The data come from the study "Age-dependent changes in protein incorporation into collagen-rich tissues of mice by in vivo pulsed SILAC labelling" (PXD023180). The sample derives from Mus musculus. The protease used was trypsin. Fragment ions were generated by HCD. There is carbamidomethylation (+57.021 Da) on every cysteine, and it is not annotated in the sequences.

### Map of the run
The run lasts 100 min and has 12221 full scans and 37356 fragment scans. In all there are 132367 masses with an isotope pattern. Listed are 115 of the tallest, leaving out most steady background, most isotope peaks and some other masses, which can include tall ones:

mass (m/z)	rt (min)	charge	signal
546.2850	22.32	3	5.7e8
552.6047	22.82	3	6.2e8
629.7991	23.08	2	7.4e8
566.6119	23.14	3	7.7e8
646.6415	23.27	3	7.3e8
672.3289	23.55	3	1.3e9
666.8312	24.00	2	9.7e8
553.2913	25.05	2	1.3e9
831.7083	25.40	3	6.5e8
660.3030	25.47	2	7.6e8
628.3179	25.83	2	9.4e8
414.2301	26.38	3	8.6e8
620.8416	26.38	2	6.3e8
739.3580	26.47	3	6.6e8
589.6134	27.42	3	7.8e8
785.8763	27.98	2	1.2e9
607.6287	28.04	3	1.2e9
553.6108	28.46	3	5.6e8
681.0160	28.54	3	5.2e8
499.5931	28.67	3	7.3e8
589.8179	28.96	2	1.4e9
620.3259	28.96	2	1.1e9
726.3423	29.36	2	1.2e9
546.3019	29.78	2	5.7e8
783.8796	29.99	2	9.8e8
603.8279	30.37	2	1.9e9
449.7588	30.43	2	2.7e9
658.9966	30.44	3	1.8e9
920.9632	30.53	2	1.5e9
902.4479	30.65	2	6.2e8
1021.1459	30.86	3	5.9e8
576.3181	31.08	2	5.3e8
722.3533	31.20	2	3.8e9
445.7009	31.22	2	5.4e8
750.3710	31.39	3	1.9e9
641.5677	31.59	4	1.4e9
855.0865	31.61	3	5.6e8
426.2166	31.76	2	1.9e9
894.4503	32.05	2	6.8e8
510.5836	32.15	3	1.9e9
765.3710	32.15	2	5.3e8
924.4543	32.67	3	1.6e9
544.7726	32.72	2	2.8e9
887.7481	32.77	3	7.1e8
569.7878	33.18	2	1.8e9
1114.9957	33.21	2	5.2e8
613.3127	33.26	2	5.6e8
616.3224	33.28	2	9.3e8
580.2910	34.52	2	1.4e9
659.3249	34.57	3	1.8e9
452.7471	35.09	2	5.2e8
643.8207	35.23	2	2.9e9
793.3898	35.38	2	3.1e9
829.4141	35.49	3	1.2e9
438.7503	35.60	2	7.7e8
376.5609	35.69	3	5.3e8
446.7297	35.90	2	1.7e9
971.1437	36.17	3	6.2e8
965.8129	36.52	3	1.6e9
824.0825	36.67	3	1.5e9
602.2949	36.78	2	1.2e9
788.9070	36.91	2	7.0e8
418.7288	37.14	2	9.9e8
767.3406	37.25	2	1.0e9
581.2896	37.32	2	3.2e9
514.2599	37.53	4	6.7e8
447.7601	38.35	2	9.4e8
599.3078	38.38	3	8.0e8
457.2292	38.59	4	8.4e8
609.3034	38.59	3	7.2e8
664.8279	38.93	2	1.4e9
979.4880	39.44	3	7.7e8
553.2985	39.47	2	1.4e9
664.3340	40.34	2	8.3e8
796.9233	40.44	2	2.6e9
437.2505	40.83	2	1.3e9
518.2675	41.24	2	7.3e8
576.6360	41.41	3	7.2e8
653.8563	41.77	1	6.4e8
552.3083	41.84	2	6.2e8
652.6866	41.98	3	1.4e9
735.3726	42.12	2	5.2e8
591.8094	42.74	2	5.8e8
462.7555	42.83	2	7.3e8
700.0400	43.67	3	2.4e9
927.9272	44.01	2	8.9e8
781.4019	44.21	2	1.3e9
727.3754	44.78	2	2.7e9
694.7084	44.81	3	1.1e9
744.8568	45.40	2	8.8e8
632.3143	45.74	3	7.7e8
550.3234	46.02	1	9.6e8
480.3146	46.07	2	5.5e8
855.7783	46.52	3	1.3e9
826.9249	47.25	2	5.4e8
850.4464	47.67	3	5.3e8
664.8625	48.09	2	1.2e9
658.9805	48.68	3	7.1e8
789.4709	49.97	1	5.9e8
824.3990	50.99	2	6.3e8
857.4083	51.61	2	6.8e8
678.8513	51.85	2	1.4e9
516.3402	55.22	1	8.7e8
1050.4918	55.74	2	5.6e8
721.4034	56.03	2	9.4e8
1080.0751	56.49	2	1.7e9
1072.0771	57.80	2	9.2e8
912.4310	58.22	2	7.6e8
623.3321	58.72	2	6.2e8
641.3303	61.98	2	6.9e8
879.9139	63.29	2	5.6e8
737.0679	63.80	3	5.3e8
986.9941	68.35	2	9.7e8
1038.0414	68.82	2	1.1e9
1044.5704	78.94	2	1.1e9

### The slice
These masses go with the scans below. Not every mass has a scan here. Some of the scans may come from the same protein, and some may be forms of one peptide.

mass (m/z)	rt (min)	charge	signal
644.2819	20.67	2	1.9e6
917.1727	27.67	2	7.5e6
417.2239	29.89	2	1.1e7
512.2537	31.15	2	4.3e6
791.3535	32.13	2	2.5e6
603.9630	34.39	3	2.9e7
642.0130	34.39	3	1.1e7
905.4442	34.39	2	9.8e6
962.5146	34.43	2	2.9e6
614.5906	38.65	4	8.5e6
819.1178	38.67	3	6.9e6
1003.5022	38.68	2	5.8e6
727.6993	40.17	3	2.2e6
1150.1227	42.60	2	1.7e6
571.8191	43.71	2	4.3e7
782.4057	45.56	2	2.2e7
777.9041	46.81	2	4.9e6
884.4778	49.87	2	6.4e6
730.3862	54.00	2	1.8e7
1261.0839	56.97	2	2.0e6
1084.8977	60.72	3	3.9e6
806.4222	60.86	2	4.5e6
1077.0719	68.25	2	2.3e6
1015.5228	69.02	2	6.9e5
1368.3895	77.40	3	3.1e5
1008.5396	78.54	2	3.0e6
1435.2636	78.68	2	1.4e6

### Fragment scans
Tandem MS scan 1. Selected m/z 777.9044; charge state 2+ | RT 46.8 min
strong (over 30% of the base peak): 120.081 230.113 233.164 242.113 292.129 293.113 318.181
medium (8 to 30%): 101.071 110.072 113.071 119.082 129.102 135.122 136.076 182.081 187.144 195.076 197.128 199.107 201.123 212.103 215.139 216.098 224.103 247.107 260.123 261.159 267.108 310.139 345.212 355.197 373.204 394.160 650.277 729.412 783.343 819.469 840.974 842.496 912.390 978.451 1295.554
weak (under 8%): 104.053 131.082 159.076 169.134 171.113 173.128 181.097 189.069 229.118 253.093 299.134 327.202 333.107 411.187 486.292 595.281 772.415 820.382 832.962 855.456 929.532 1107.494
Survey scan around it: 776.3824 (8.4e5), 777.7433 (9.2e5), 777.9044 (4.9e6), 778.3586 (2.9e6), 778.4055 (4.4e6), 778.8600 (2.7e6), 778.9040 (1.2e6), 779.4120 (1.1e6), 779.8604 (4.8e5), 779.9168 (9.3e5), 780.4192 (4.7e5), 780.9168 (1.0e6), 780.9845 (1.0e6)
ID: ASTILKDLSSQTQY
Posterior probability: 99%
Protein: Collagen alpha-1(XII) chain (Col12a1, Q60847)
Explained peaks: Q immonium (101.071), a2 (131.082), Y immonium (136.076), b2 (159.076), y1 (182.081), b3-H2O (242.113), b3 (260.123), y2-H2O (292.129), y2-NH3 (293.113), y2 (310.139), a4 (345.212), b4-H2O (355.197), b4 (373.204), y3-NH3 (394.160), y3 (411.187), b5 (486.292), b7 (729.412), b8 (842.496), b9 (929.532)

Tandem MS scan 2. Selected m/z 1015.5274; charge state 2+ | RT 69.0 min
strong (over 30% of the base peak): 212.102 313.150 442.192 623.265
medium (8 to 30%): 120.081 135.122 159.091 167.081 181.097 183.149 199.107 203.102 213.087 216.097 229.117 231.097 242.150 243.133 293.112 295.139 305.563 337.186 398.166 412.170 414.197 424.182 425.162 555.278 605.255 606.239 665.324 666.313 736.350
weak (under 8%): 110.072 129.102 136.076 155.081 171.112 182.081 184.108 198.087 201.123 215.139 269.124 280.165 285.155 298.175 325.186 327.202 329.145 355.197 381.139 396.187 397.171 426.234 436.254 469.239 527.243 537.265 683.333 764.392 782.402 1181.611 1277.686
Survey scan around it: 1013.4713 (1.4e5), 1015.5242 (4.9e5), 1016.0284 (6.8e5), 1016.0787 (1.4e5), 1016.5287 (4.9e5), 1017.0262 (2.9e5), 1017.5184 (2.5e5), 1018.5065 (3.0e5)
ID: VGPTVNDVQLTGLLPNTEY
Posterior probability: 90%
Protein: Collagen alpha-1(XII) chain (Col12a1, Q60847)
Explained peaks: a2 (129.102), Y immonium (136.076), y1 (182.081), int(PTV-H2O) (280.165), y2-H2O (293.112), int(PNT-H2O) (295.139), int(PTV) (298.175), int(PNT) (313.150), int(LPN) (325.186), a4 (327.202), int(VND) (329.145), b4-H2O (337.186), b4 (355.197), y3 (412.170), int(LPNT) (426.234), b5-H2O (436.254), int(PNTE) (442.192), int(PTVND) (527.243), y5-H2O (605.255), y5-NH3 (606.239), y5 (623.265), b7-H2O (665.324), b7-NH3 (666.313), b7 (683.333), y6 (736.350), b8-H2O (764.392), b8 (782.402), b12 (1181.611)

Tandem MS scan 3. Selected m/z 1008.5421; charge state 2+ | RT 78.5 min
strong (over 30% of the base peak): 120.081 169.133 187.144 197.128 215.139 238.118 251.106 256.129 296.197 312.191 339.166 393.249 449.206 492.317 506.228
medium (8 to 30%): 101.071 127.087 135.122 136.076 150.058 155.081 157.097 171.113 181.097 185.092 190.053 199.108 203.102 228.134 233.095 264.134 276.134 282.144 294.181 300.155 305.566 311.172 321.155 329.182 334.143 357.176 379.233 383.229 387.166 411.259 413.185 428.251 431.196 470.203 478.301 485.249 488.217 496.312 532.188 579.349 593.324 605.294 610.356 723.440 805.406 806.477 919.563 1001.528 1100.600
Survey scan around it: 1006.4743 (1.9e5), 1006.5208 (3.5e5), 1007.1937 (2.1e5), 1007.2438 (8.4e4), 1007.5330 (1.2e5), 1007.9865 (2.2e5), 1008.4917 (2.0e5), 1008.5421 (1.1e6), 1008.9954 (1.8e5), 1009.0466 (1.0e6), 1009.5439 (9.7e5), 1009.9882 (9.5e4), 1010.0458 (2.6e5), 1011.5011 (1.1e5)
ID: TLPVPVVSLNIYDVGPTTM
Posterior probability: 90%
Protein: Collagen alpha-1(XII) chain (Col12a1, Q60847)
Explained peaks: Y immonium (136.076), y1 (150.058), a2 (187.144), b2-H2O (197.128), b2 (215.139), y2-H2O (233.095), int(GPT-H2O) (238.118), y2 (251.106), int(GPT) (256.129), int(PTT-H2O) (282.144), b3-H2O (294.181), int(VPV) (296.197), int(PTT) (300.155), b3 (312.191), y3-H2O (334.143), int(GPTT) (357.176), int(PVVS) (383.229), b4-H2O (393.249), b4 (411.259), int(SLNI) (428.251), y4-H2O (431.196), y4 (449.206), y5-H2O (488.217), int(PVPVV) (492.317), int(PVVSL) (496.312), y5 (506.228), int(PVPVVS) (579.349), y6 (605.294), int(PVVSLN) (610.356)

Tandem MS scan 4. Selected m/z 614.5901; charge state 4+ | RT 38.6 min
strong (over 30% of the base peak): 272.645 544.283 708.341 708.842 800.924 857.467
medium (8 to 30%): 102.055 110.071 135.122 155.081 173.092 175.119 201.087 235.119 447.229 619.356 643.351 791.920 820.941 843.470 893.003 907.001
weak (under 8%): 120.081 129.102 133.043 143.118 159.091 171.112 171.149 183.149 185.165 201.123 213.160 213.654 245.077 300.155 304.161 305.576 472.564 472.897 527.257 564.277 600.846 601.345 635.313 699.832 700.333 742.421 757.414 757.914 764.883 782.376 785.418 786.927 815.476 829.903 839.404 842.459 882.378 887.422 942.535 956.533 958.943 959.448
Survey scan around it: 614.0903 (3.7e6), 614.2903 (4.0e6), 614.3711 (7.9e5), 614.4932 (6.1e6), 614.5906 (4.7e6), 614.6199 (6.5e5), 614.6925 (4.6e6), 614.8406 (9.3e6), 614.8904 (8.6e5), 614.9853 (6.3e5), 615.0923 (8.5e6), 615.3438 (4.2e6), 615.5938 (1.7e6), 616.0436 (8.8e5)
ID: RIVYSPVAGTRPSESIVVPGNTR
Posterior probability: 99%
Protein: Collagen alpha-1(XII) chain (Col12a1, Q60847)
Explained peaks: E immonium (102.055), int(VA-CO) (143.118), int(PG) (155.081), int(VA) (171.112), y1 (175.119), int(IV-CO) (185.165), int(SI) (201.123), int(IV) (213.160), y5²⁺ (272.645), y4 (447.229), y5-NH3 (527.257), y5 (544.283), b11²⁺ (600.846), b5-H2O (601.345), b5 (619.356), y6 (643.351), y7 (742.421), b14²⁺ (757.414), b14²⁺ M+1 (757.914), y15²⁺ (785.418), b15-H2O²⁺ (791.920), b15²⁺ (800.924), b7 (815.476), y16²⁺ (820.941), b16²⁺ (857.467), b17²⁺ (907.001), y9 (942.535), b18²⁺ (956.533)

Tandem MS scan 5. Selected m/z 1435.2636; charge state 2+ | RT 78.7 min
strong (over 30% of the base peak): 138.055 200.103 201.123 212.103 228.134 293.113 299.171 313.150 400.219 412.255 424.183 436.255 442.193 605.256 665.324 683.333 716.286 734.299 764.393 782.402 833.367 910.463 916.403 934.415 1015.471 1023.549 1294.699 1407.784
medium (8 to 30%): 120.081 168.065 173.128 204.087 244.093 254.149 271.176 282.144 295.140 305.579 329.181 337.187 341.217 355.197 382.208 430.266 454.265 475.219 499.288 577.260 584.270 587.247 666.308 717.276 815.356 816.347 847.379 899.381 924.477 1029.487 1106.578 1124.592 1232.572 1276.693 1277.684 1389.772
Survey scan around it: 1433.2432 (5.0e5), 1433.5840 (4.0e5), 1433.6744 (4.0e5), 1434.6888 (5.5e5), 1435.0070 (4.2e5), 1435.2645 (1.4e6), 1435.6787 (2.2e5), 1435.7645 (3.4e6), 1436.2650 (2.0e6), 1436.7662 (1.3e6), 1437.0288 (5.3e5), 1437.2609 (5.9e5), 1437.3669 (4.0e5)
Against scan 2, this peptide measures about 839.47 Da heavier. The peaks in common include that scan's b4, b7 and b8.
ID: VGPTVNDVQLTGLLPNTEYEVTVQAVL
Posterior probability: 90%
Protein: Collagen alpha-1(XII) chain (Col12a1, Q60847)
Explained peaks: b3 (254.149), int(PNT-H2O) (295.140), int(VQA) (299.171), int(PNT) (313.150), int(TVQ) (329.181), b4-H2O (337.187), int(VQL) (341.217), b4 (355.197), int(QLTG) (400.219), y4-H2O (412.255), y4 (430.266), b5-H2O (436.255), int(PNTE) (442.193), b5 (454.265), int(PNTEY) (605.256), b7-H2O (665.324), b7-NH3 (666.308), b7 (683.333), int(PNTEYE) (734.299), b8-H2O (764.393), b8 (782.402), b9 (910.463), b10 (1023.549), b11-H2O (1106.578), b11 (1124.592), b13-H2O (1276.693), b13 (1294.699), b14-H2O (1389.772), b14 (1407.784)

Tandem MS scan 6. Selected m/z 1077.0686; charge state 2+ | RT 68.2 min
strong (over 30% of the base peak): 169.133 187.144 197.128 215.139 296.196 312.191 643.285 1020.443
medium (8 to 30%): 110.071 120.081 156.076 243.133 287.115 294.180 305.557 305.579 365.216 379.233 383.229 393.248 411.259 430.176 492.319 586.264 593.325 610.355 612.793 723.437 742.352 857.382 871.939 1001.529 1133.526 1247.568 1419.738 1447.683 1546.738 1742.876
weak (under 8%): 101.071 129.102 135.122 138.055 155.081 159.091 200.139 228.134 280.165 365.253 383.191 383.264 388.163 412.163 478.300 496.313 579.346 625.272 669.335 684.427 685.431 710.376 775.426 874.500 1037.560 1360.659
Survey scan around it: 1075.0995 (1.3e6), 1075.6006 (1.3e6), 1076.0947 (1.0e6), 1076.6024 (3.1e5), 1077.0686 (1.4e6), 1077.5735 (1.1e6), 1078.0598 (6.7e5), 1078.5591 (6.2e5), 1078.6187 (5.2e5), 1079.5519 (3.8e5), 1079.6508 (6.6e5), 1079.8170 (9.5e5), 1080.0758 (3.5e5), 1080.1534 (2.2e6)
Relative to scan 3, this peptide measures about 137.05 Da heavier. The peaks in common include scan 3's b2, b3 and b4. Shifted by that mass: that scan's y1 to 287.115 (y2 here), y2 to 388.163 (y3 here), y4 to 586.264 (y5 here), y5 to 643.285 (y6 here), y6 to 742.352 (y7 here).
ID: TLPVPVVSLNIYDVGPTTMH
Posterior probability: 99%
Protein: Collagen alpha-1(XII) chain (Col12a1, Q60847)
Explained peaks: H immonium (110.071), int(GP) (155.081), y1 (156.076), a2 (187.144), b2-H2O (197.128), int(LN-CO) (200.139), b2 (215.139), int(LN) (228.134), y2 (287.115), b3-H2O (294.180), int(VPV) (296.196), b3 (312.191), int(PVVS) (383.229), a4 (383.264), y3 (388.163), b4-H2O (393.248), b4 (411.259), int(PVPVV) (492.319), int(PVVSL) (496.313), int(PVPVVS) (579.346), y5 (586.264), int(PVVSLN) (610.355), y6-H2O (625.272), y6 (643.285), y7 (742.352), y8 (857.382), y16²⁺ (871.939), y9 (1020.443), y10 (1133.526), y11 (1247.568), y12 (1360.659), y13 (1447.683), y16 (1742.876)

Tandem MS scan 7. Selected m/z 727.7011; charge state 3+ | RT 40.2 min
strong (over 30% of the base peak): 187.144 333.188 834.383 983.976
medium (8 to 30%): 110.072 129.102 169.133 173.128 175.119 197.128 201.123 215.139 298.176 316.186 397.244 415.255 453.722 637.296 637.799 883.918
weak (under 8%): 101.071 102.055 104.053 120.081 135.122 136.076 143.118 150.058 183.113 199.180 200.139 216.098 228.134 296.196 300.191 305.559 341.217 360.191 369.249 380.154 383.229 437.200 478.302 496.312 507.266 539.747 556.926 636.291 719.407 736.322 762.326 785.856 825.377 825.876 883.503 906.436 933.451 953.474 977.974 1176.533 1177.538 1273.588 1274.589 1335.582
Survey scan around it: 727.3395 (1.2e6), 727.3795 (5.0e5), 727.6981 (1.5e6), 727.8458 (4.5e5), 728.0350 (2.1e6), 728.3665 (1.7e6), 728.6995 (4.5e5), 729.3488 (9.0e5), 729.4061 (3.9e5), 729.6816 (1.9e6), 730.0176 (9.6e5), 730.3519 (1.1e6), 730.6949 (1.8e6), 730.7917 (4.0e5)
ID: TITVVPVYTEGDGGRTSDTGR
Posterior probability: 99%
Protein: Collagen alpha-1(XII) chain (Col12a1, Q60847)
Explained peaks: E immonium (102.055), Y immonium (136.076), int(TV-CO) (173.128), y1 (175.119), int(TV-H2O) (183.113), a2 (187.144), b2-H2O (197.128), int(TV) (201.123), b2 (215.139), y4-NH3²⁺ (216.098), int(VVP) (296.196), b3-H2O (298.176), int(TVV) (300.191), b3 (316.186), y3 (333.188), int(PVY) (360.191), b4-H2O (397.244), b4 (415.255), y9²⁺ (453.722), b5-H2O (496.312), y11²⁺ (539.747), y6 (636.291), y14²⁺ (736.322), y15²⁺ (785.856), y16-H2O²⁺ (825.377), y16-NH3²⁺ (825.876), y16²⁺ (834.383), y17²⁺ (883.918), y9 (906.436), y18²⁺ (933.451), y19²⁺ (983.976)

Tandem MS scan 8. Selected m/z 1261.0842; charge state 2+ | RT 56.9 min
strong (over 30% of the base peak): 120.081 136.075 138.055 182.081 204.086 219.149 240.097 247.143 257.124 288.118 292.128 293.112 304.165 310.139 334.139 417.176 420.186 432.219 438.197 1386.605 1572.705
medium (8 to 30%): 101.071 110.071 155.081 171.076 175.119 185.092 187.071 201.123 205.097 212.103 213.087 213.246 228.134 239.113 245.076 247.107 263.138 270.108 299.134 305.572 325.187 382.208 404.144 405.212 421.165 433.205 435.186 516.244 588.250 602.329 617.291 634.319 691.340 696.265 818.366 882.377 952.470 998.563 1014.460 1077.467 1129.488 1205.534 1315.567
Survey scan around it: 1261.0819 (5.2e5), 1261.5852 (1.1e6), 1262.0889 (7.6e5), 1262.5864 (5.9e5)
ID: VFGETTNSLSVAWDHADGPVQQY
Posterior probability: 99%
Protein: Collagen alpha-1(XII) chain (Col12a1, Q60847)
Explained peaks: Q immonium (101.071), H immonium (110.071), F immonium (120.081), Y immonium (136.075), int(GP) (155.081), y1 (182.081), int(GE) (187.071), int(SL) (201.123), int(FG) (205.097), a2 (219.149), int(VQ) (228.134), b2 (247.143), int(QQ) (257.124), int(DGP) (270.108), int(GET) (288.118), y2-H2O (292.128), y2-NH3 (293.112), b3 (304.165), y2 (310.139), int(PVQ) (325.187), int(FGE) (334.139), int(GPVQ) (382.208), a4 (405.212), y3-H2O (420.186), b4 (433.205), int(FGET) (435.186), y3 (438.197), b5-H2O (516.244), b6-H2O (617.291), y5 (634.319), y6 (691.340), b8-H2O (818.366), y9 (1014.460), y10 (1129.488), y11 (1315.567), y12 (1386.605), y14 (1572.705)

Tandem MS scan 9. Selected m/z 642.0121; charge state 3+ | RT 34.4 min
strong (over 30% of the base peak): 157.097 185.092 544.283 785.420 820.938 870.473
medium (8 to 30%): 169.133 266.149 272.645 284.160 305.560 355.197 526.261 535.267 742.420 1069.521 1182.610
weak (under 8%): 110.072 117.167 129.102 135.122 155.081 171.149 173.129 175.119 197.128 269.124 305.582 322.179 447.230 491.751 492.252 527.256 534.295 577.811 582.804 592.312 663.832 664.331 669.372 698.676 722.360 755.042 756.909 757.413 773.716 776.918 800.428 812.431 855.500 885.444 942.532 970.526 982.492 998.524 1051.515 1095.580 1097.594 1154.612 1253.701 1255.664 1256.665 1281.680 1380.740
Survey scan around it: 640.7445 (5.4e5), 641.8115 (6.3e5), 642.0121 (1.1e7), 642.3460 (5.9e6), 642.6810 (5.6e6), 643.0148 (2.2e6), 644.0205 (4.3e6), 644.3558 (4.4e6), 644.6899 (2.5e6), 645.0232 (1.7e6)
Compared with scan 4, the neutral mass is about 531.32 Da lighter. Recurring here: that scan's y1, y4, y5, y5²⁺, y7, y9, y15²⁺ and y16²⁺. Moved by the same mass, divided by the ion's charge: scan 4's b7 to 284.160 (b3 here), b14²⁺ to 491.751 (b10²⁺ here), b15²⁺ to 535.267 (b11²⁺ here).
ID: SPVAGTRPSESIVVPGNTR
Posterior probability: 99%
Protein: Collagen alpha-1(XII) chain (Col12a1, Q60847)
Explained peaks: int(PG) (155.081), a2 (157.097), int(PV-CO) (169.133), y1 (175.119), b2 (185.092), int(PV) (197.128), b3-H2O (266.149), int(PGN) (269.124), y5²⁺ (272.645), b3 (284.160), y6²⁺ (322.179), b4 (355.197), y4 (447.230), b10²⁺ (491.751), b10²⁺ M+1 (492.252), b11-H2O²⁺ (526.261), y5-NH3 (527.256), b11²⁺ (535.267), y5 (544.283), b12-H2O²⁺ (582.804), b7 (669.372), y7 (742.420), y14²⁺ (756.909), y14²⁺ M+1 (757.413), y15²⁺ (785.420), y16-NH3²⁺ (812.431), y16²⁺ (820.938), y8 (855.500), y17²⁺ (870.473), y9 (942.532), b10 (982.492), b11-H2O (1051.515), b11 (1069.521), a12 (1154.612), b12 (1182.610), y12 (1255.664), y12 M+1 (1256.665), b13 (1281.680), b14 (1380.740)

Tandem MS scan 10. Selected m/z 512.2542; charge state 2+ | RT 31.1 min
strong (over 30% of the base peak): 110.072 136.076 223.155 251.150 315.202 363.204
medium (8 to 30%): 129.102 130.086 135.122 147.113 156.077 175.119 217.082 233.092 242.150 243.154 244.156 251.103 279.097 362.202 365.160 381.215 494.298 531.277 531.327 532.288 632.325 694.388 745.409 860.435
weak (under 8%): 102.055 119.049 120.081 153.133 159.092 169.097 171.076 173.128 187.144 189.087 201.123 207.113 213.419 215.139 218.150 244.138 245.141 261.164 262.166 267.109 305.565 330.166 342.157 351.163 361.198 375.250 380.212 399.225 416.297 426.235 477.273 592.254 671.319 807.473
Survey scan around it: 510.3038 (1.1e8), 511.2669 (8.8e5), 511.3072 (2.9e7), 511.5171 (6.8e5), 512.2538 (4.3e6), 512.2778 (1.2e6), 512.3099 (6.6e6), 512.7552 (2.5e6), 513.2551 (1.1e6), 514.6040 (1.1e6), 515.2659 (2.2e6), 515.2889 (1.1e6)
ID: YDLTSEPAK
Posterior probability: 99%
Protein: Collagen alpha-1(XII) chain (Col12a1, Q60847)
Explained peaks: E immonium (102.055), y1-H2O (129.102), y1-NH3 (130.086), Y immonium (136.076), y1 (147.113), y2-NH3 (201.123), y2 (218.150), a2 (251.103), b2 (279.097), y3 (315.202), int(DLT) (330.166), y4-H2O (426.235), y5 (531.277), y6 (632.325), y7 (745.409), y8 (860.435)

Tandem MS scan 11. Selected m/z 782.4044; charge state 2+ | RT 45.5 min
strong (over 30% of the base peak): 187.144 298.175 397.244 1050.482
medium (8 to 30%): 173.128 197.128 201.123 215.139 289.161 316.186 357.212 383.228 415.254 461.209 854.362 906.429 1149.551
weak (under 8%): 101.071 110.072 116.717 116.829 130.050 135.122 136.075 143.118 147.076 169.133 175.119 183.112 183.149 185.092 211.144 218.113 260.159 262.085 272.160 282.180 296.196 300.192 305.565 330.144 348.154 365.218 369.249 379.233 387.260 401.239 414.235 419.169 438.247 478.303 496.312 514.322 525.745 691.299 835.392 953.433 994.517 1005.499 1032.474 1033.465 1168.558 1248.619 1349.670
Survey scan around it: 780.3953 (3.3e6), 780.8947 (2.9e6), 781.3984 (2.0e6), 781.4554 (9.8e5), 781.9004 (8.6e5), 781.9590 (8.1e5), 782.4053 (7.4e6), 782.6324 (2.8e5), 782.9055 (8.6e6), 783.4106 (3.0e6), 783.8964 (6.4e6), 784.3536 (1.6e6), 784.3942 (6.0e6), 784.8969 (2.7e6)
Compared with scan 7, this peptide measures about 617.29 Da lighter. Shared peaks include scan 7's b2, b3, b4 and y1. Shifted by that mass, divided by the ion's charge: scan 7's y16²⁺ to 525.745 (y10²⁺ here).
ID: TITVVPVYTEGDGGR
Posterior probability: 99%
Protein: Collagen alpha-1(XII) chain (Col12a1, Q60847)
Explained peaks: Y immonium (136.075), int(TV-CO) (173.128), y1 (175.119), int(TV-H2O) (183.112), a2 (187.144), b2-H2O (197.128), int(TV) (201.123), b2 (215.139), int(TVV-H2O) (282.180), y3 (289.161), int(VVP) (296.196), b3-H2O (298.175), int(TVV) (300.192), b3 (316.186), a4 (387.260), b4-H2O (397.244), b4 (415.254), y8-NH3²⁺ (419.169), y5 (461.209), b5-H2O (496.312), b5 (514.322), y10²⁺ (525.745), y7 (691.299), y8 (854.362), y9 (953.433), y10-H2O (1032.474), y10-NH3 (1033.465), y10 (1050.482), y11 (1149.551), y12 (1248.619), y13 (1349.670)

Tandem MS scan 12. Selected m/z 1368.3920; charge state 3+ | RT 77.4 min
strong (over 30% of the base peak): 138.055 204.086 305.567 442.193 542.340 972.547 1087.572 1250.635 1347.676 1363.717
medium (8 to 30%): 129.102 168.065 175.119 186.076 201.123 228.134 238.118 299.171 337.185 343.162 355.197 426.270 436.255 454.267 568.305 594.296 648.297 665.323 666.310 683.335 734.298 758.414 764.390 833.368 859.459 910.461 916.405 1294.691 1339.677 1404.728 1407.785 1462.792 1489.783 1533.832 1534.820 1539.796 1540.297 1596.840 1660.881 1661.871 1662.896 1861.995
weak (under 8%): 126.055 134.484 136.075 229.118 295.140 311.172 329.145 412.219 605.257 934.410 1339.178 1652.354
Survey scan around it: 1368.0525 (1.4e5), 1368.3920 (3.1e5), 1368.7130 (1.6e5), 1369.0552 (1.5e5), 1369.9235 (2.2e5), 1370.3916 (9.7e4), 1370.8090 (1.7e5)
ID: VGPTVNDVQLTGLLPNTEYEVTVQAVLYDLTSEPAKAR at M+2
Posterior probability: 65%
Also possible: VGPTVNDVQLTGLLPN(deam)TEYEVTVQAVLYDLTSEPAKAR at M+1 (35%)
Protein: Collagen alpha-1(XII) chain (Col12a1, Q60847)
Explained peaks for the leading candidate: a2 (129.102), Y immonium (136.075), y1 (175.119), int(TV) (201.123), int(VQ) (228.134), int(EV) (229.118), int(VQA) (299.171), int(VND) (329.145), b4-H2O (337.185), int(DVQ) (343.162), b4 (355.197), int(PTVN) (412.219), a5 (426.270), b5-H2O (436.255), int(PNTE) (442.193), b5 (454.267), y5 (542.340), b6 (568.305), int(PNTEY) (605.257), b7-H2O (665.323), b7-NH3 (666.310), b7 (683.335), int(PNTEYE) (734.298), y7 (758.414), b8-H2O (764.390), y8 (859.459), b9 (910.461), y9 (972.547), y10 (1087.572), y11 (1250.635), b13 (1294.691), y24-NH3²⁺ (1339.178), y24-NH3²⁺ M+1 (1339.677), y24²⁺ (1347.676), y12 (1363.717), b14 (1407.785), y13 (1462.792), y14 (1533.832), y28²⁺ (1539.796), y28²⁺ M+1 (1540.297), y15 (1661.871), y17 (1861.995)

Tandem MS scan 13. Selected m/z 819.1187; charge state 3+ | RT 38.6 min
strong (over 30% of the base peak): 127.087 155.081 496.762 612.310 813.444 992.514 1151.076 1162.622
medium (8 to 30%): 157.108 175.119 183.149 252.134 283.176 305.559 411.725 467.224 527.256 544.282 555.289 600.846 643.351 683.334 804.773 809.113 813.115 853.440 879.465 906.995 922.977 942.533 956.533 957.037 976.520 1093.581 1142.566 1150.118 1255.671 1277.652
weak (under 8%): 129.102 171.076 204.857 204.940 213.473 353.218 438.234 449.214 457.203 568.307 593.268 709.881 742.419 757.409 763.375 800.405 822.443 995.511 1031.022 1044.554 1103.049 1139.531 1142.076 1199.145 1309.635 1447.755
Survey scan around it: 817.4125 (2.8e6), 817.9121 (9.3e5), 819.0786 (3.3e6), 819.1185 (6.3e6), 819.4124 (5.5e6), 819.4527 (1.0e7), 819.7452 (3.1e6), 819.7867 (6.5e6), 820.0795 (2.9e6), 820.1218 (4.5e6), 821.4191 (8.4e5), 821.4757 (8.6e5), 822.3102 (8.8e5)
The same neutral mass as scan 4, in a different charge state and at about the same time. Shared peaks include scan 4's b14²⁺, b17²⁺, b18²⁺, y1, y5, y6, y7 and y9.
ID: RIVYSPVAGTRPSESIVVPGNTR
Posterior probability: 90%
Protein: Collagen alpha-1(XII) chain (Col12a1, Q60847)
Explained peaks: b2-NH3²⁺ (127.087), y1-H2O (157.108), y1 (175.119), int(VVPG) (353.218), y5-NH3 (527.256), y5 (544.282), b11²⁺ (600.846), y6 (643.351), y7 (742.419), b14²⁺ (757.409), parent-H2O³⁺ (813.115), parent-NH3³⁺ (813.444), b17²⁺ (906.995), y9 (942.533), b18²⁺ (956.533), b18²⁺ M+1 (957.037), y21²⁺ (1093.581), y22²⁺ (1150.118), y12 (1255.671)

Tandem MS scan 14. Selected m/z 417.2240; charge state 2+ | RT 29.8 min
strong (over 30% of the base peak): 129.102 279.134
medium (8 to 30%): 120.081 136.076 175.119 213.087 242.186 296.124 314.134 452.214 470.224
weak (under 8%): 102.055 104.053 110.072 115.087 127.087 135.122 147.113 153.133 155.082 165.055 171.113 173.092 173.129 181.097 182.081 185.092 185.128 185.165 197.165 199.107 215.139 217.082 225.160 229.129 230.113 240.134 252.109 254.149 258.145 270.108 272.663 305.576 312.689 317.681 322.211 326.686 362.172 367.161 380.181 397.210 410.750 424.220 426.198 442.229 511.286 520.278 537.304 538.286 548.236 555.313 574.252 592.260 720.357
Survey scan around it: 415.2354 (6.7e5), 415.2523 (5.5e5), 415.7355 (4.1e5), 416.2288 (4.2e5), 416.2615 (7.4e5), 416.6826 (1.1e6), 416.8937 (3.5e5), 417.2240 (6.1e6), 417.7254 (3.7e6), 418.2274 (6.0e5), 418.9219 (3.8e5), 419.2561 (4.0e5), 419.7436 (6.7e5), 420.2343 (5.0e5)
ID: LKPDTPY
Posterior probability: 98%
Protein: Collagen alpha-1(XII) chain (Col12a1, Q60847)
Explained peaks: Y immonium (136.076), y1 (182.081), b2-NH3 (225.160), b2 (242.186), y2 (279.134), int(PDT-H2O) (296.124), int(PDT) (314.134), b6-H2O²⁺ (317.681), b3-NH3 (322.211), b6²⁺ (326.686), y3-H2O (362.172), y3 (380.181), int(KPDT) (442.229), b5-H2O (537.304), b5-NH3 (538.286), b5 (555.313), y5-H2O (574.252), y5 (592.260), y6 (720.357)

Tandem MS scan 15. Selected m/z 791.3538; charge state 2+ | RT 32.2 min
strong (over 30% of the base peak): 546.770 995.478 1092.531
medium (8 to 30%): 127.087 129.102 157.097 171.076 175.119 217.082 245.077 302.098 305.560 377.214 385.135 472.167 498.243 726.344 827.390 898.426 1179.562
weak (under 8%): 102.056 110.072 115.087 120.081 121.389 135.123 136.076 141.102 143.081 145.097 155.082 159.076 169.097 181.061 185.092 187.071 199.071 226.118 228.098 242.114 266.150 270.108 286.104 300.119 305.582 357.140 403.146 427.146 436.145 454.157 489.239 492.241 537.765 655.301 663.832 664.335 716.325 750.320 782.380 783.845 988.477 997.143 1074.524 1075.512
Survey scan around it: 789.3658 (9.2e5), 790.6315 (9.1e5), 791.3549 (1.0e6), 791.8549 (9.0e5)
ID: DEGTSPPATAYDTTR
Posterior probability: 99%
Protein: Collagen alpha-1(XII) chain (Col12a1, Q60847)
Explained peaks: E immonium (102.056), Y immonium (136.076), int(PA-CO) (141.102), int(SP-CO) (157.097), int(GT) (159.076), int(PA) (169.097), y1 (175.119), int(SP) (185.092), int(EG) (187.071), a2 (217.082), b2 (245.077), int(PPA) (266.150), b3 (302.098), y3 (377.214), b4-H2O (385.135), b4 (403.146), b5-H2O (472.167), y9-H2O²⁺ (489.239), y4 (492.241), y9²⁺ (498.243), y10-H2O²⁺ (537.765), y10²⁺ (546.770), y5 (655.301), y6 (726.344), y7 (827.390), y8 (898.426), y9 (995.478), y10-H2O (1074.524), y10-NH3 (1075.512), y10 (1092.531), y11 (1179.562)

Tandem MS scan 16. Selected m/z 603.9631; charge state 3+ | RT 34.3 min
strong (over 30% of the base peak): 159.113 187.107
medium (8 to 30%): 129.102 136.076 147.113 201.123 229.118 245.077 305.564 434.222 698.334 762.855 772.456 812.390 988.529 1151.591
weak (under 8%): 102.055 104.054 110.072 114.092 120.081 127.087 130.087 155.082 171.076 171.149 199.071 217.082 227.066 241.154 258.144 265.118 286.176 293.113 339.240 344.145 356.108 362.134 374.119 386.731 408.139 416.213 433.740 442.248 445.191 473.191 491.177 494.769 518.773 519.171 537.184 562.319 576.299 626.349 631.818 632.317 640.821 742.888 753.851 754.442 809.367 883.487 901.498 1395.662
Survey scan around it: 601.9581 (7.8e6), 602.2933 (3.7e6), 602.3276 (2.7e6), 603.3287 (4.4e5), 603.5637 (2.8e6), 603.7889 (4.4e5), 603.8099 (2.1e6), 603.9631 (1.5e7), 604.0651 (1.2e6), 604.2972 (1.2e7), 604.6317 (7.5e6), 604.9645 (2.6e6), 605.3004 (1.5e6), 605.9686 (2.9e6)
ID: SVVEDEYSEPLKGTEK
Posterior probability: 99%
Protein: Collagen alpha-1(XII) chain (Col12a1, Q60847)
Explained peaks: E immonium (102.055), y1-H2O (129.102), y1-NH3 (130.087), Y immonium (136.076), y1 (147.113), a2 (159.113), b2 (187.107), int(SE-H2O) (199.071), int(VE-CO) (201.123), int(SE) (217.082), int(ED-H2O) (227.066), int(VE) (229.118), int(ED) (245.077), y2-H2O (258.144), int(EY-CO) (265.118), b3 (286.176), int(EY) (293.113), int(PLK) (339.240), int(VED) (344.145), int(EDE-H2O) (356.108), int(EDE) (374.119), y7²⁺ (386.731), int(DEY) (408.139), y4-H2O (416.213), y4 (434.222), y8-H2O²⁺ (442.248), int(VEDE) (473.191), y9²⁺ (494.769), int(EDEY) (537.184), y5 (562.319), y10²⁺ (576.299), int(PLKGTE) (626.349), y11-H2O²⁺ (631.818), y11-H2O²⁺ M+1 (632.317), y11²⁺ (640.821), y12²⁺ (698.334), y13-H2O²⁺ (753.851), y7-H2O (754.442), y13²⁺ (762.855), y7 (772.456), y14²⁺ (812.390), y8-H2O (883.487), y8 (901.498), y9 (988.529), y10 (1151.591), y12 (1395.662)

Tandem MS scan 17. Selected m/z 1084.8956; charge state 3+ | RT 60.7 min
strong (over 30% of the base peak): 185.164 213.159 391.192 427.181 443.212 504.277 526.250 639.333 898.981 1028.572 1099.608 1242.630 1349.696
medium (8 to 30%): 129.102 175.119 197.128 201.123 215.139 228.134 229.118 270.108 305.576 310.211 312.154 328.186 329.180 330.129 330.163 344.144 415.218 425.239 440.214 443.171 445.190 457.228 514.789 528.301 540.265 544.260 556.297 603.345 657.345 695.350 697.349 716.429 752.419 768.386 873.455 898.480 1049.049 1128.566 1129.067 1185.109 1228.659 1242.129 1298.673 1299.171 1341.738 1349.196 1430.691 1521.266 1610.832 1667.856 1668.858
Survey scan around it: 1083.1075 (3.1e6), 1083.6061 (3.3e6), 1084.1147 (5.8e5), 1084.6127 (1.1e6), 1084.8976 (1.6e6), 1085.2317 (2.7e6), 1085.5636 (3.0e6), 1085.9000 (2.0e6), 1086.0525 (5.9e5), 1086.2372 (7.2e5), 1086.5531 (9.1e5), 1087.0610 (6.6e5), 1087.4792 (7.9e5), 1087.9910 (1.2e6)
ID: IVDDLTINLCNSVKGPGDLEAPTNLVISER
Posterior probability: 99%
Protein: Collagen alpha-1(XII) chain (Col12a1, Q60847)
Explained peaks: y1 (175.119), a2 (185.164), int(LT-H2O) (197.128), int(IS) (201.123), b2 (213.159), int(LT) (215.139), int(IN) (228.134), int(DL) (229.118), int(PGD) (270.108), int(DLT-H2O) (312.154), b3 (328.186), int(TIN) (329.180), int(VDD) (330.129), int(DLT) (330.163), int(DDL) (344.144), y3 (391.192), a4 (415.218), b4 (443.212), int(DDLT) (445.190), y4 (504.277), y9²⁺ (514.789), a5 (528.301), b5 (556.297), y5 (603.345), b6-H2O (639.333), b6 (657.345), y6 (716.429), b7-H2O (752.419), y17²⁺ (898.480), y17²⁺ M+1 (898.981), y9 (1028.572), y10 (1099.608), y21²⁺ (1128.566), y21²⁺ M+1 (1129.067), y22²⁺ (1185.109), y11 (1228.659), y23²⁺ (1242.129), y23²⁺ M+1 (1242.630), y24²⁺ (1298.673), y24²⁺ M+1 (1299.171), y12 (1341.738), y25²⁺ (1349.196), y25²⁺ M+1 (1349.696), y15 (1610.832), y16 (1667.856), y16 M+1 (1668.858)

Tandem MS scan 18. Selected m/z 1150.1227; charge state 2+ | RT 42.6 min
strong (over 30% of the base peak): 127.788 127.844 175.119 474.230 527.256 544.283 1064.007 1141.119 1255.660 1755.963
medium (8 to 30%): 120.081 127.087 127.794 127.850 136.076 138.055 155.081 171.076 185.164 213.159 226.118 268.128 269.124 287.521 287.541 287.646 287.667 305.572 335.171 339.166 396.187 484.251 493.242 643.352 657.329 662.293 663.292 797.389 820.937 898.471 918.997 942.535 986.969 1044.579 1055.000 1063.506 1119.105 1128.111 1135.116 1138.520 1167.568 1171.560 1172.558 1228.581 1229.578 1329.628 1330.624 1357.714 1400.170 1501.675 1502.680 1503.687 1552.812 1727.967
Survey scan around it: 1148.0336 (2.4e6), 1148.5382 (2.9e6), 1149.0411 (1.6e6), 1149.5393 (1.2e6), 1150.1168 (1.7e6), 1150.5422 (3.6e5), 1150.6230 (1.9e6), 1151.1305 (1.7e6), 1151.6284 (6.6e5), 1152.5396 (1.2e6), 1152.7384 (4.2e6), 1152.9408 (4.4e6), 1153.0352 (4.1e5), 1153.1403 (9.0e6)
Compared with scan 4, the neutral mass is about 156.10 Da lighter. Recurring here: that scan's y1, y5, y6, y9 and y16²⁺.
ID: IVYSPVAGTRPSESIVVPGNTR
Posterior probability: 90%
Protein: Collagen alpha-1(XII) chain (Col12a1, Q60847)
Explained peaks: Y immonium (136.076), y1 (175.119), a2 (185.164), b2 (213.159), int(PGN) (269.124), y5-NH3 (527.256), y5 (544.283), y6 (643.352), y16²⁺ (820.937), y18²⁺ (918.997), y9 (942.535), b10 (1044.579), parent-H2O²⁺ (1141.119), y12 (1255.660), b13 (1357.714), y15-NH3 (1552.812), a17 (1727.967), b17 (1755.963)

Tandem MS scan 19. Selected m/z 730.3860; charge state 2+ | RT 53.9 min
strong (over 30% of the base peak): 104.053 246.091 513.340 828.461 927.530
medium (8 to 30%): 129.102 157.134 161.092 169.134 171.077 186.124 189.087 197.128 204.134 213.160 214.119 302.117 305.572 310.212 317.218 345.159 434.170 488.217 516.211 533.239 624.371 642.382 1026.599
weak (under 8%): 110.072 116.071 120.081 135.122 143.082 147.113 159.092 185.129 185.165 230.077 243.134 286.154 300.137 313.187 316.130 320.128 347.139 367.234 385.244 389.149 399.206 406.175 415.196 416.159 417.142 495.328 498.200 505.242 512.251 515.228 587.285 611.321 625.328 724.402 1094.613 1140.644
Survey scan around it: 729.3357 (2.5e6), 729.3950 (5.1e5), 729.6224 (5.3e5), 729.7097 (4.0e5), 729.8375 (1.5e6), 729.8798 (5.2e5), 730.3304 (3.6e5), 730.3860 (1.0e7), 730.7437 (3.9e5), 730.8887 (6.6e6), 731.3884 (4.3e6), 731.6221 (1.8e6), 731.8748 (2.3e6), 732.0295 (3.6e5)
ID: STMNVVWEPVLGK
Posterior probability: 99%
Protein: Collagen alpha-1(XII) chain (Col12a1, Q60847)
Explained peaks: M immonium (104.053), y1-H2O (129.102), y1 (147.113), W immonium (159.092), a2 (161.092), int(PV-CO) (169.134), b2-H2O (171.077), int(VL-CO) (185.165), y2-H2O (186.124), b2 (189.087), int(PV) (197.128), y2 (204.134), int(VL) (213.160), int(NV) (214.119), int(MN) (246.091), int(VW) (286.154), b3-H2O (302.117), int(PVL) (310.212), int(NVV) (313.187), int(WE) (316.130), y3 (317.218), b3 (320.128), int(MNV) (345.159), int(TMN) (347.139), int(PVLG) (367.234), a4 (406.175), int(VWE) (415.196), b4-H2O (416.159), b4-NH3 (417.142), b4 (434.170), a5 (505.242), int(VWEP) (512.251), y5 (513.340), b5-H2O (515.228), b5-NH3 (516.211), b5 (533.239), y6-H2O (624.371), y6 (642.382), y7 (828.461), y8 (927.530), y9 (1026.599), y10 (1140.644)

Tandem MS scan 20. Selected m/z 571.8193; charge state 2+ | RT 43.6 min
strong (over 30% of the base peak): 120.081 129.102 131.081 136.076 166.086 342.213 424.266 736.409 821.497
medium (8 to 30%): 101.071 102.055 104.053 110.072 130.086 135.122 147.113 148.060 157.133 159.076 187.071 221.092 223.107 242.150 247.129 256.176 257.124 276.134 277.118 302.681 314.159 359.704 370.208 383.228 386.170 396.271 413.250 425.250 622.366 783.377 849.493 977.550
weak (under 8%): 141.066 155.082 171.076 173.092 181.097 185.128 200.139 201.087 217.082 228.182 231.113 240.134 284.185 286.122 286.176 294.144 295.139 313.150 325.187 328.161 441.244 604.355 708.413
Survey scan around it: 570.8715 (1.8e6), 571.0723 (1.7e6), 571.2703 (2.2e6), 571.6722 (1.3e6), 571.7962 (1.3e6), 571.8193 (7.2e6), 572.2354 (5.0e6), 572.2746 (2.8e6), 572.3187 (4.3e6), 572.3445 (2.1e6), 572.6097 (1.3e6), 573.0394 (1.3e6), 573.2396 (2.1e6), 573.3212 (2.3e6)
ID: RVPAPTNLQF
Posterior probability: 99%
Protein: Collagen alpha-1(XII) chain (Col12a1, Q60847)
Explained peaks: Q immonium (101.071), F immonium (120.081), y1 (166.086), a2 (228.182), b2 (256.176), y2-H2O (276.134), y2-NH3 (277.118), y2 (294.144), int(PTN-H2O) (295.139), b6-H2O²⁺ (302.681), int(PTN) (313.150), b7-H2O²⁺ (359.704), a4 (396.271), b4 (424.266), b8²⁺ (425.250), b6-H2O (604.355), b6 (622.366), a7 (708.413), b7 (736.409), a8 (821.497), b8 (849.493), b9 (977.550)

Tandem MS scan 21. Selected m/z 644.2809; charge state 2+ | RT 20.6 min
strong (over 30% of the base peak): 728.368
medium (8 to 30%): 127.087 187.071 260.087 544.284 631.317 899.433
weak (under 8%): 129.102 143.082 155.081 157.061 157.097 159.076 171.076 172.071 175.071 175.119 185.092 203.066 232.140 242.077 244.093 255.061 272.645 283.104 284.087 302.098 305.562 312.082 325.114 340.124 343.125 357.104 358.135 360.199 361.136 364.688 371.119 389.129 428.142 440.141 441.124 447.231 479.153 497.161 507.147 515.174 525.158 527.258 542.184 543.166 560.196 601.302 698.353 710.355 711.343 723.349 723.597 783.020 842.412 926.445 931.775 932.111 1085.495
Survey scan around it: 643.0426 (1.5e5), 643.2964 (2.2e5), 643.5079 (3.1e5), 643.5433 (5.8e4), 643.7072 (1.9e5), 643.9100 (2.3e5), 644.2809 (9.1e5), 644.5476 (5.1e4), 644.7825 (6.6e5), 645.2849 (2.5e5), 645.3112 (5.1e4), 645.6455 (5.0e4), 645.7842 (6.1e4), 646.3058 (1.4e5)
ID: SDGEGNPSPSQGR
Posterior probability: 99%
Protein: Collagen alpha-1(XII) chain (Col12a1, Q60847)
Explained peaks: int(PS-CO) (157.097), int(GE-CO) (159.076), int(GN) (172.071), a2 (175.071), y1 (175.119), int(PS) (185.092), int(GE) (187.071), b2 (203.066), y2 (232.140), b3-H2O (242.077), int(GEG) (244.093), b3 (260.087), int(DGE-H2O) (284.087), int(DGE) (302.098), int(GEGN) (358.135), y3 (360.199), a4 (361.136), y7²⁺ (364.688), b4-H2O (371.119), b4 (389.129), b5-H2O (428.142), y4 (447.231), y5-NH3 (527.258), b6-H2O (542.184), b6-NH3 (543.166), y5 (544.284), b6 (560.196), y6 (631.317), y7-H2O (710.355), y7-NH3 (711.343), y7 (728.368), y8 (842.412), y9 (899.433), y11 (1085.495)

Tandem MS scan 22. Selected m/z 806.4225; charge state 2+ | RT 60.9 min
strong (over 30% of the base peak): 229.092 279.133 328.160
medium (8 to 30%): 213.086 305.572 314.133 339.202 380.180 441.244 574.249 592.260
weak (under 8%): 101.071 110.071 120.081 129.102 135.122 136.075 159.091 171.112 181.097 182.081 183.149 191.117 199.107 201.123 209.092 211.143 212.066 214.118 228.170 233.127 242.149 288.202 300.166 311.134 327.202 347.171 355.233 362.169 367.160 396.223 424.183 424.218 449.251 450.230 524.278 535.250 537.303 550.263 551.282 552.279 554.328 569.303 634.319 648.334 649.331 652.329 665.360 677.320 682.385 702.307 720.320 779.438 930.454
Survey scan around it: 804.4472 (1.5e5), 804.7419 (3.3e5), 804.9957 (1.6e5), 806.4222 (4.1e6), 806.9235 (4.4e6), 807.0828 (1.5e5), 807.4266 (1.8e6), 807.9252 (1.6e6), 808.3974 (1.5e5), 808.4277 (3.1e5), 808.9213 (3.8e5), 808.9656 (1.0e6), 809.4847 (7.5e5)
ID: NNVILQPLQPDTPY
Posterior probability: 99%
Protein: Collagen alpha-1(XII) chain (Col12a1, Q60847)
Explained peaks: Q immonium (101.071), Y immonium (136.075), int(TP-CO) (171.112), int(TP-H2O) (181.097), y1 (182.081), int(PL-CO) (183.149), int(TP) (199.107), int(PL) (211.143), b2-NH3 (212.066), int(PD) (213.086), int(NV) (214.118), b2 (229.092), int(LQ) (242.149), y2 (279.133), a3 (300.166), b3-NH3 (311.134), int(PDT) (314.133), int(NVI) (327.202), b3 (328.160), int(LQP) (339.202), int(ILQ) (355.233), y3-H2O (362.169), y3 (380.180), b4-NH3 (424.218), b4 (441.244), b5-NH3 (537.303), int(PLQPD) (551.282), b5 (554.328), y5-H2O (574.249), y5 (592.260), int(PLQPDT) (652.329), b6-NH3 (665.360), b6 (682.385), y6-H2O (702.307), y6 (720.320), b7 (779.438), y8 (930.454)

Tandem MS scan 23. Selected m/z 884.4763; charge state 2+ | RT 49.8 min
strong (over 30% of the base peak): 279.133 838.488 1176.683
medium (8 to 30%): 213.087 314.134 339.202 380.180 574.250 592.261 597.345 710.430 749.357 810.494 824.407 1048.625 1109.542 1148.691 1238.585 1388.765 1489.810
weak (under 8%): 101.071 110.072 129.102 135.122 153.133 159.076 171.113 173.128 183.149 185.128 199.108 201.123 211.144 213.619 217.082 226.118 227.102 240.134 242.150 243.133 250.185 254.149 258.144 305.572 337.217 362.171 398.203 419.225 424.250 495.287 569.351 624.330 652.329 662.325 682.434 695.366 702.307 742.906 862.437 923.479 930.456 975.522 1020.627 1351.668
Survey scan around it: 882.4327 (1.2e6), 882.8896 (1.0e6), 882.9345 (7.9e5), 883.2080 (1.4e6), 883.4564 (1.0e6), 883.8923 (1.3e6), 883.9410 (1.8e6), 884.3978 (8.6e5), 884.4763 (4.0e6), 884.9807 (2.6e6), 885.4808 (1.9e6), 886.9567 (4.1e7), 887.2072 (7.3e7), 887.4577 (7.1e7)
Compared with scan 22, this peptide measures about 156.11 Da heavier. Shared peaks include scan 22's y2, y3, y5 and y8. Shifted by that mass: that scan's b4 to 597.345 (b5 here), b5 to 710.430 (b6 here), b6 to 838.488 (b7 here).
ID: RNNVILQPLQPDTPY
Posterior probability: 99%
Protein: Collagen alpha-1(XII) chain (Col12a1, Q60847)
Explained peaks: Q immonium (101.071), int(TP-CO) (171.113), int(PL-CO) (183.149), int(TP) (199.108), int(PL) (211.144), int(PD) (213.087), int(DT) (217.082), int(QP) (226.118), int(LQ) (242.150), y2 (279.133), int(PDT) (314.134), int(LQP) (339.202), y3-H2O (362.171), y3 (380.180), a5 (569.351), y5-H2O (574.250), y5 (592.261), b5 (597.345), int(PLQPDT) (652.329), a6 (682.434), y6-H2O (702.307), b6 (710.430), a7 (810.494), b7 (838.488), y8 (930.456), a9 (1020.627), b9 (1048.625), a10 (1148.691), b10 (1176.683), b12 (1388.765), b13 (1489.810)

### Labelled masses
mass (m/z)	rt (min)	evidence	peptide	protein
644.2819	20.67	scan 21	SDGEGNPSPSQGR	Col12a1
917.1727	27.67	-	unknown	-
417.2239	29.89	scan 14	LKPDTPY	Col12a1
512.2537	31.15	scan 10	YDLTSEPAK	Col12a1
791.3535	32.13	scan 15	DEGTSPPATAYDTTR	Col12a1
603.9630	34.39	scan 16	SVVEDEYSEPLKGTEK	Col12a1
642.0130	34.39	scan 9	SPVAGTRPSESIVVPGNTR	Col12a1
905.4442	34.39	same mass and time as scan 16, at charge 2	SVVEDEYSEPLKGTEK	Col12a1
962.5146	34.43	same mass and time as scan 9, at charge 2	SPVAGTRPSESIVVPGNTR	Col12a1
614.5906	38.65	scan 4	RIVYSPVAGTRPSESIVVPGNTR	Col12a1
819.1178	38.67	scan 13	RIVYSPVAGTRPSESIVVPGNTR	Col12a1
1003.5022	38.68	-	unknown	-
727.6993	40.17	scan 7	TITVVPVYTEGDGGRTSDTGR	Col12a1
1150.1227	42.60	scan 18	IVYSPVAGTRPSESIVVPGNTR	Col12a1
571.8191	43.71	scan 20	RVPAPTNLQF	Col12a1
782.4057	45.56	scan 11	TITVVPVYTEGDGGR	Col12a1
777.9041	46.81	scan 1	ASTILKDLSSQTQY	Col12a1
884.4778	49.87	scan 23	RNNVILQPLQPDTPY	Col12a1
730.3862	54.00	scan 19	STMNVVWEPVLGK	Col12a1
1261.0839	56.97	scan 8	VFGETTNSLSVAWDHADGPVQQY	Col12a1
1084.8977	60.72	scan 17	IVDDLTINLCNSVKGPGDLEAPTNLVISER	Col12a1
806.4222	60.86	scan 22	NNVILQPLQPDTPY	Col12a1
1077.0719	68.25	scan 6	TLPVPVVSLNIYDVGPTTMH	Col12a1
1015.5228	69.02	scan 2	VGPTVNDVQLTGLLPNTEY	Col12a1
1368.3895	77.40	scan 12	VGPTVNDVQLTGLLPNTEYEVTVQAVLYDLTSEPAKAR at M+2 (uncertain)	Col12a1
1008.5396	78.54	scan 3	TLPVPVVSLNIYDVGPTTM	Col12a1
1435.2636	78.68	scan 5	VGPTVNDVQLTGLLPNTEYEVTVQAVL	Col12a1

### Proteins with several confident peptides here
- Scans 1, 2, 3, 4, 5, 6, 7, 8, 9, 10, 11, 12, 13, 14, 15, 16, 17, 18, 19, 20, 21, 22 and 23: 22 peptides of Collagen alpha-1(XII) chain (Col12a1, Q60847). These scans cover residues 1367-1396, 1456-1491, 1523-1560, 1580-1592, 1617-1630, 1639-1663, 1815-1821, 1912-1932, 1967-1989, 2011-2023, 2035-2057 and 2079-2093 of its 3120 residues.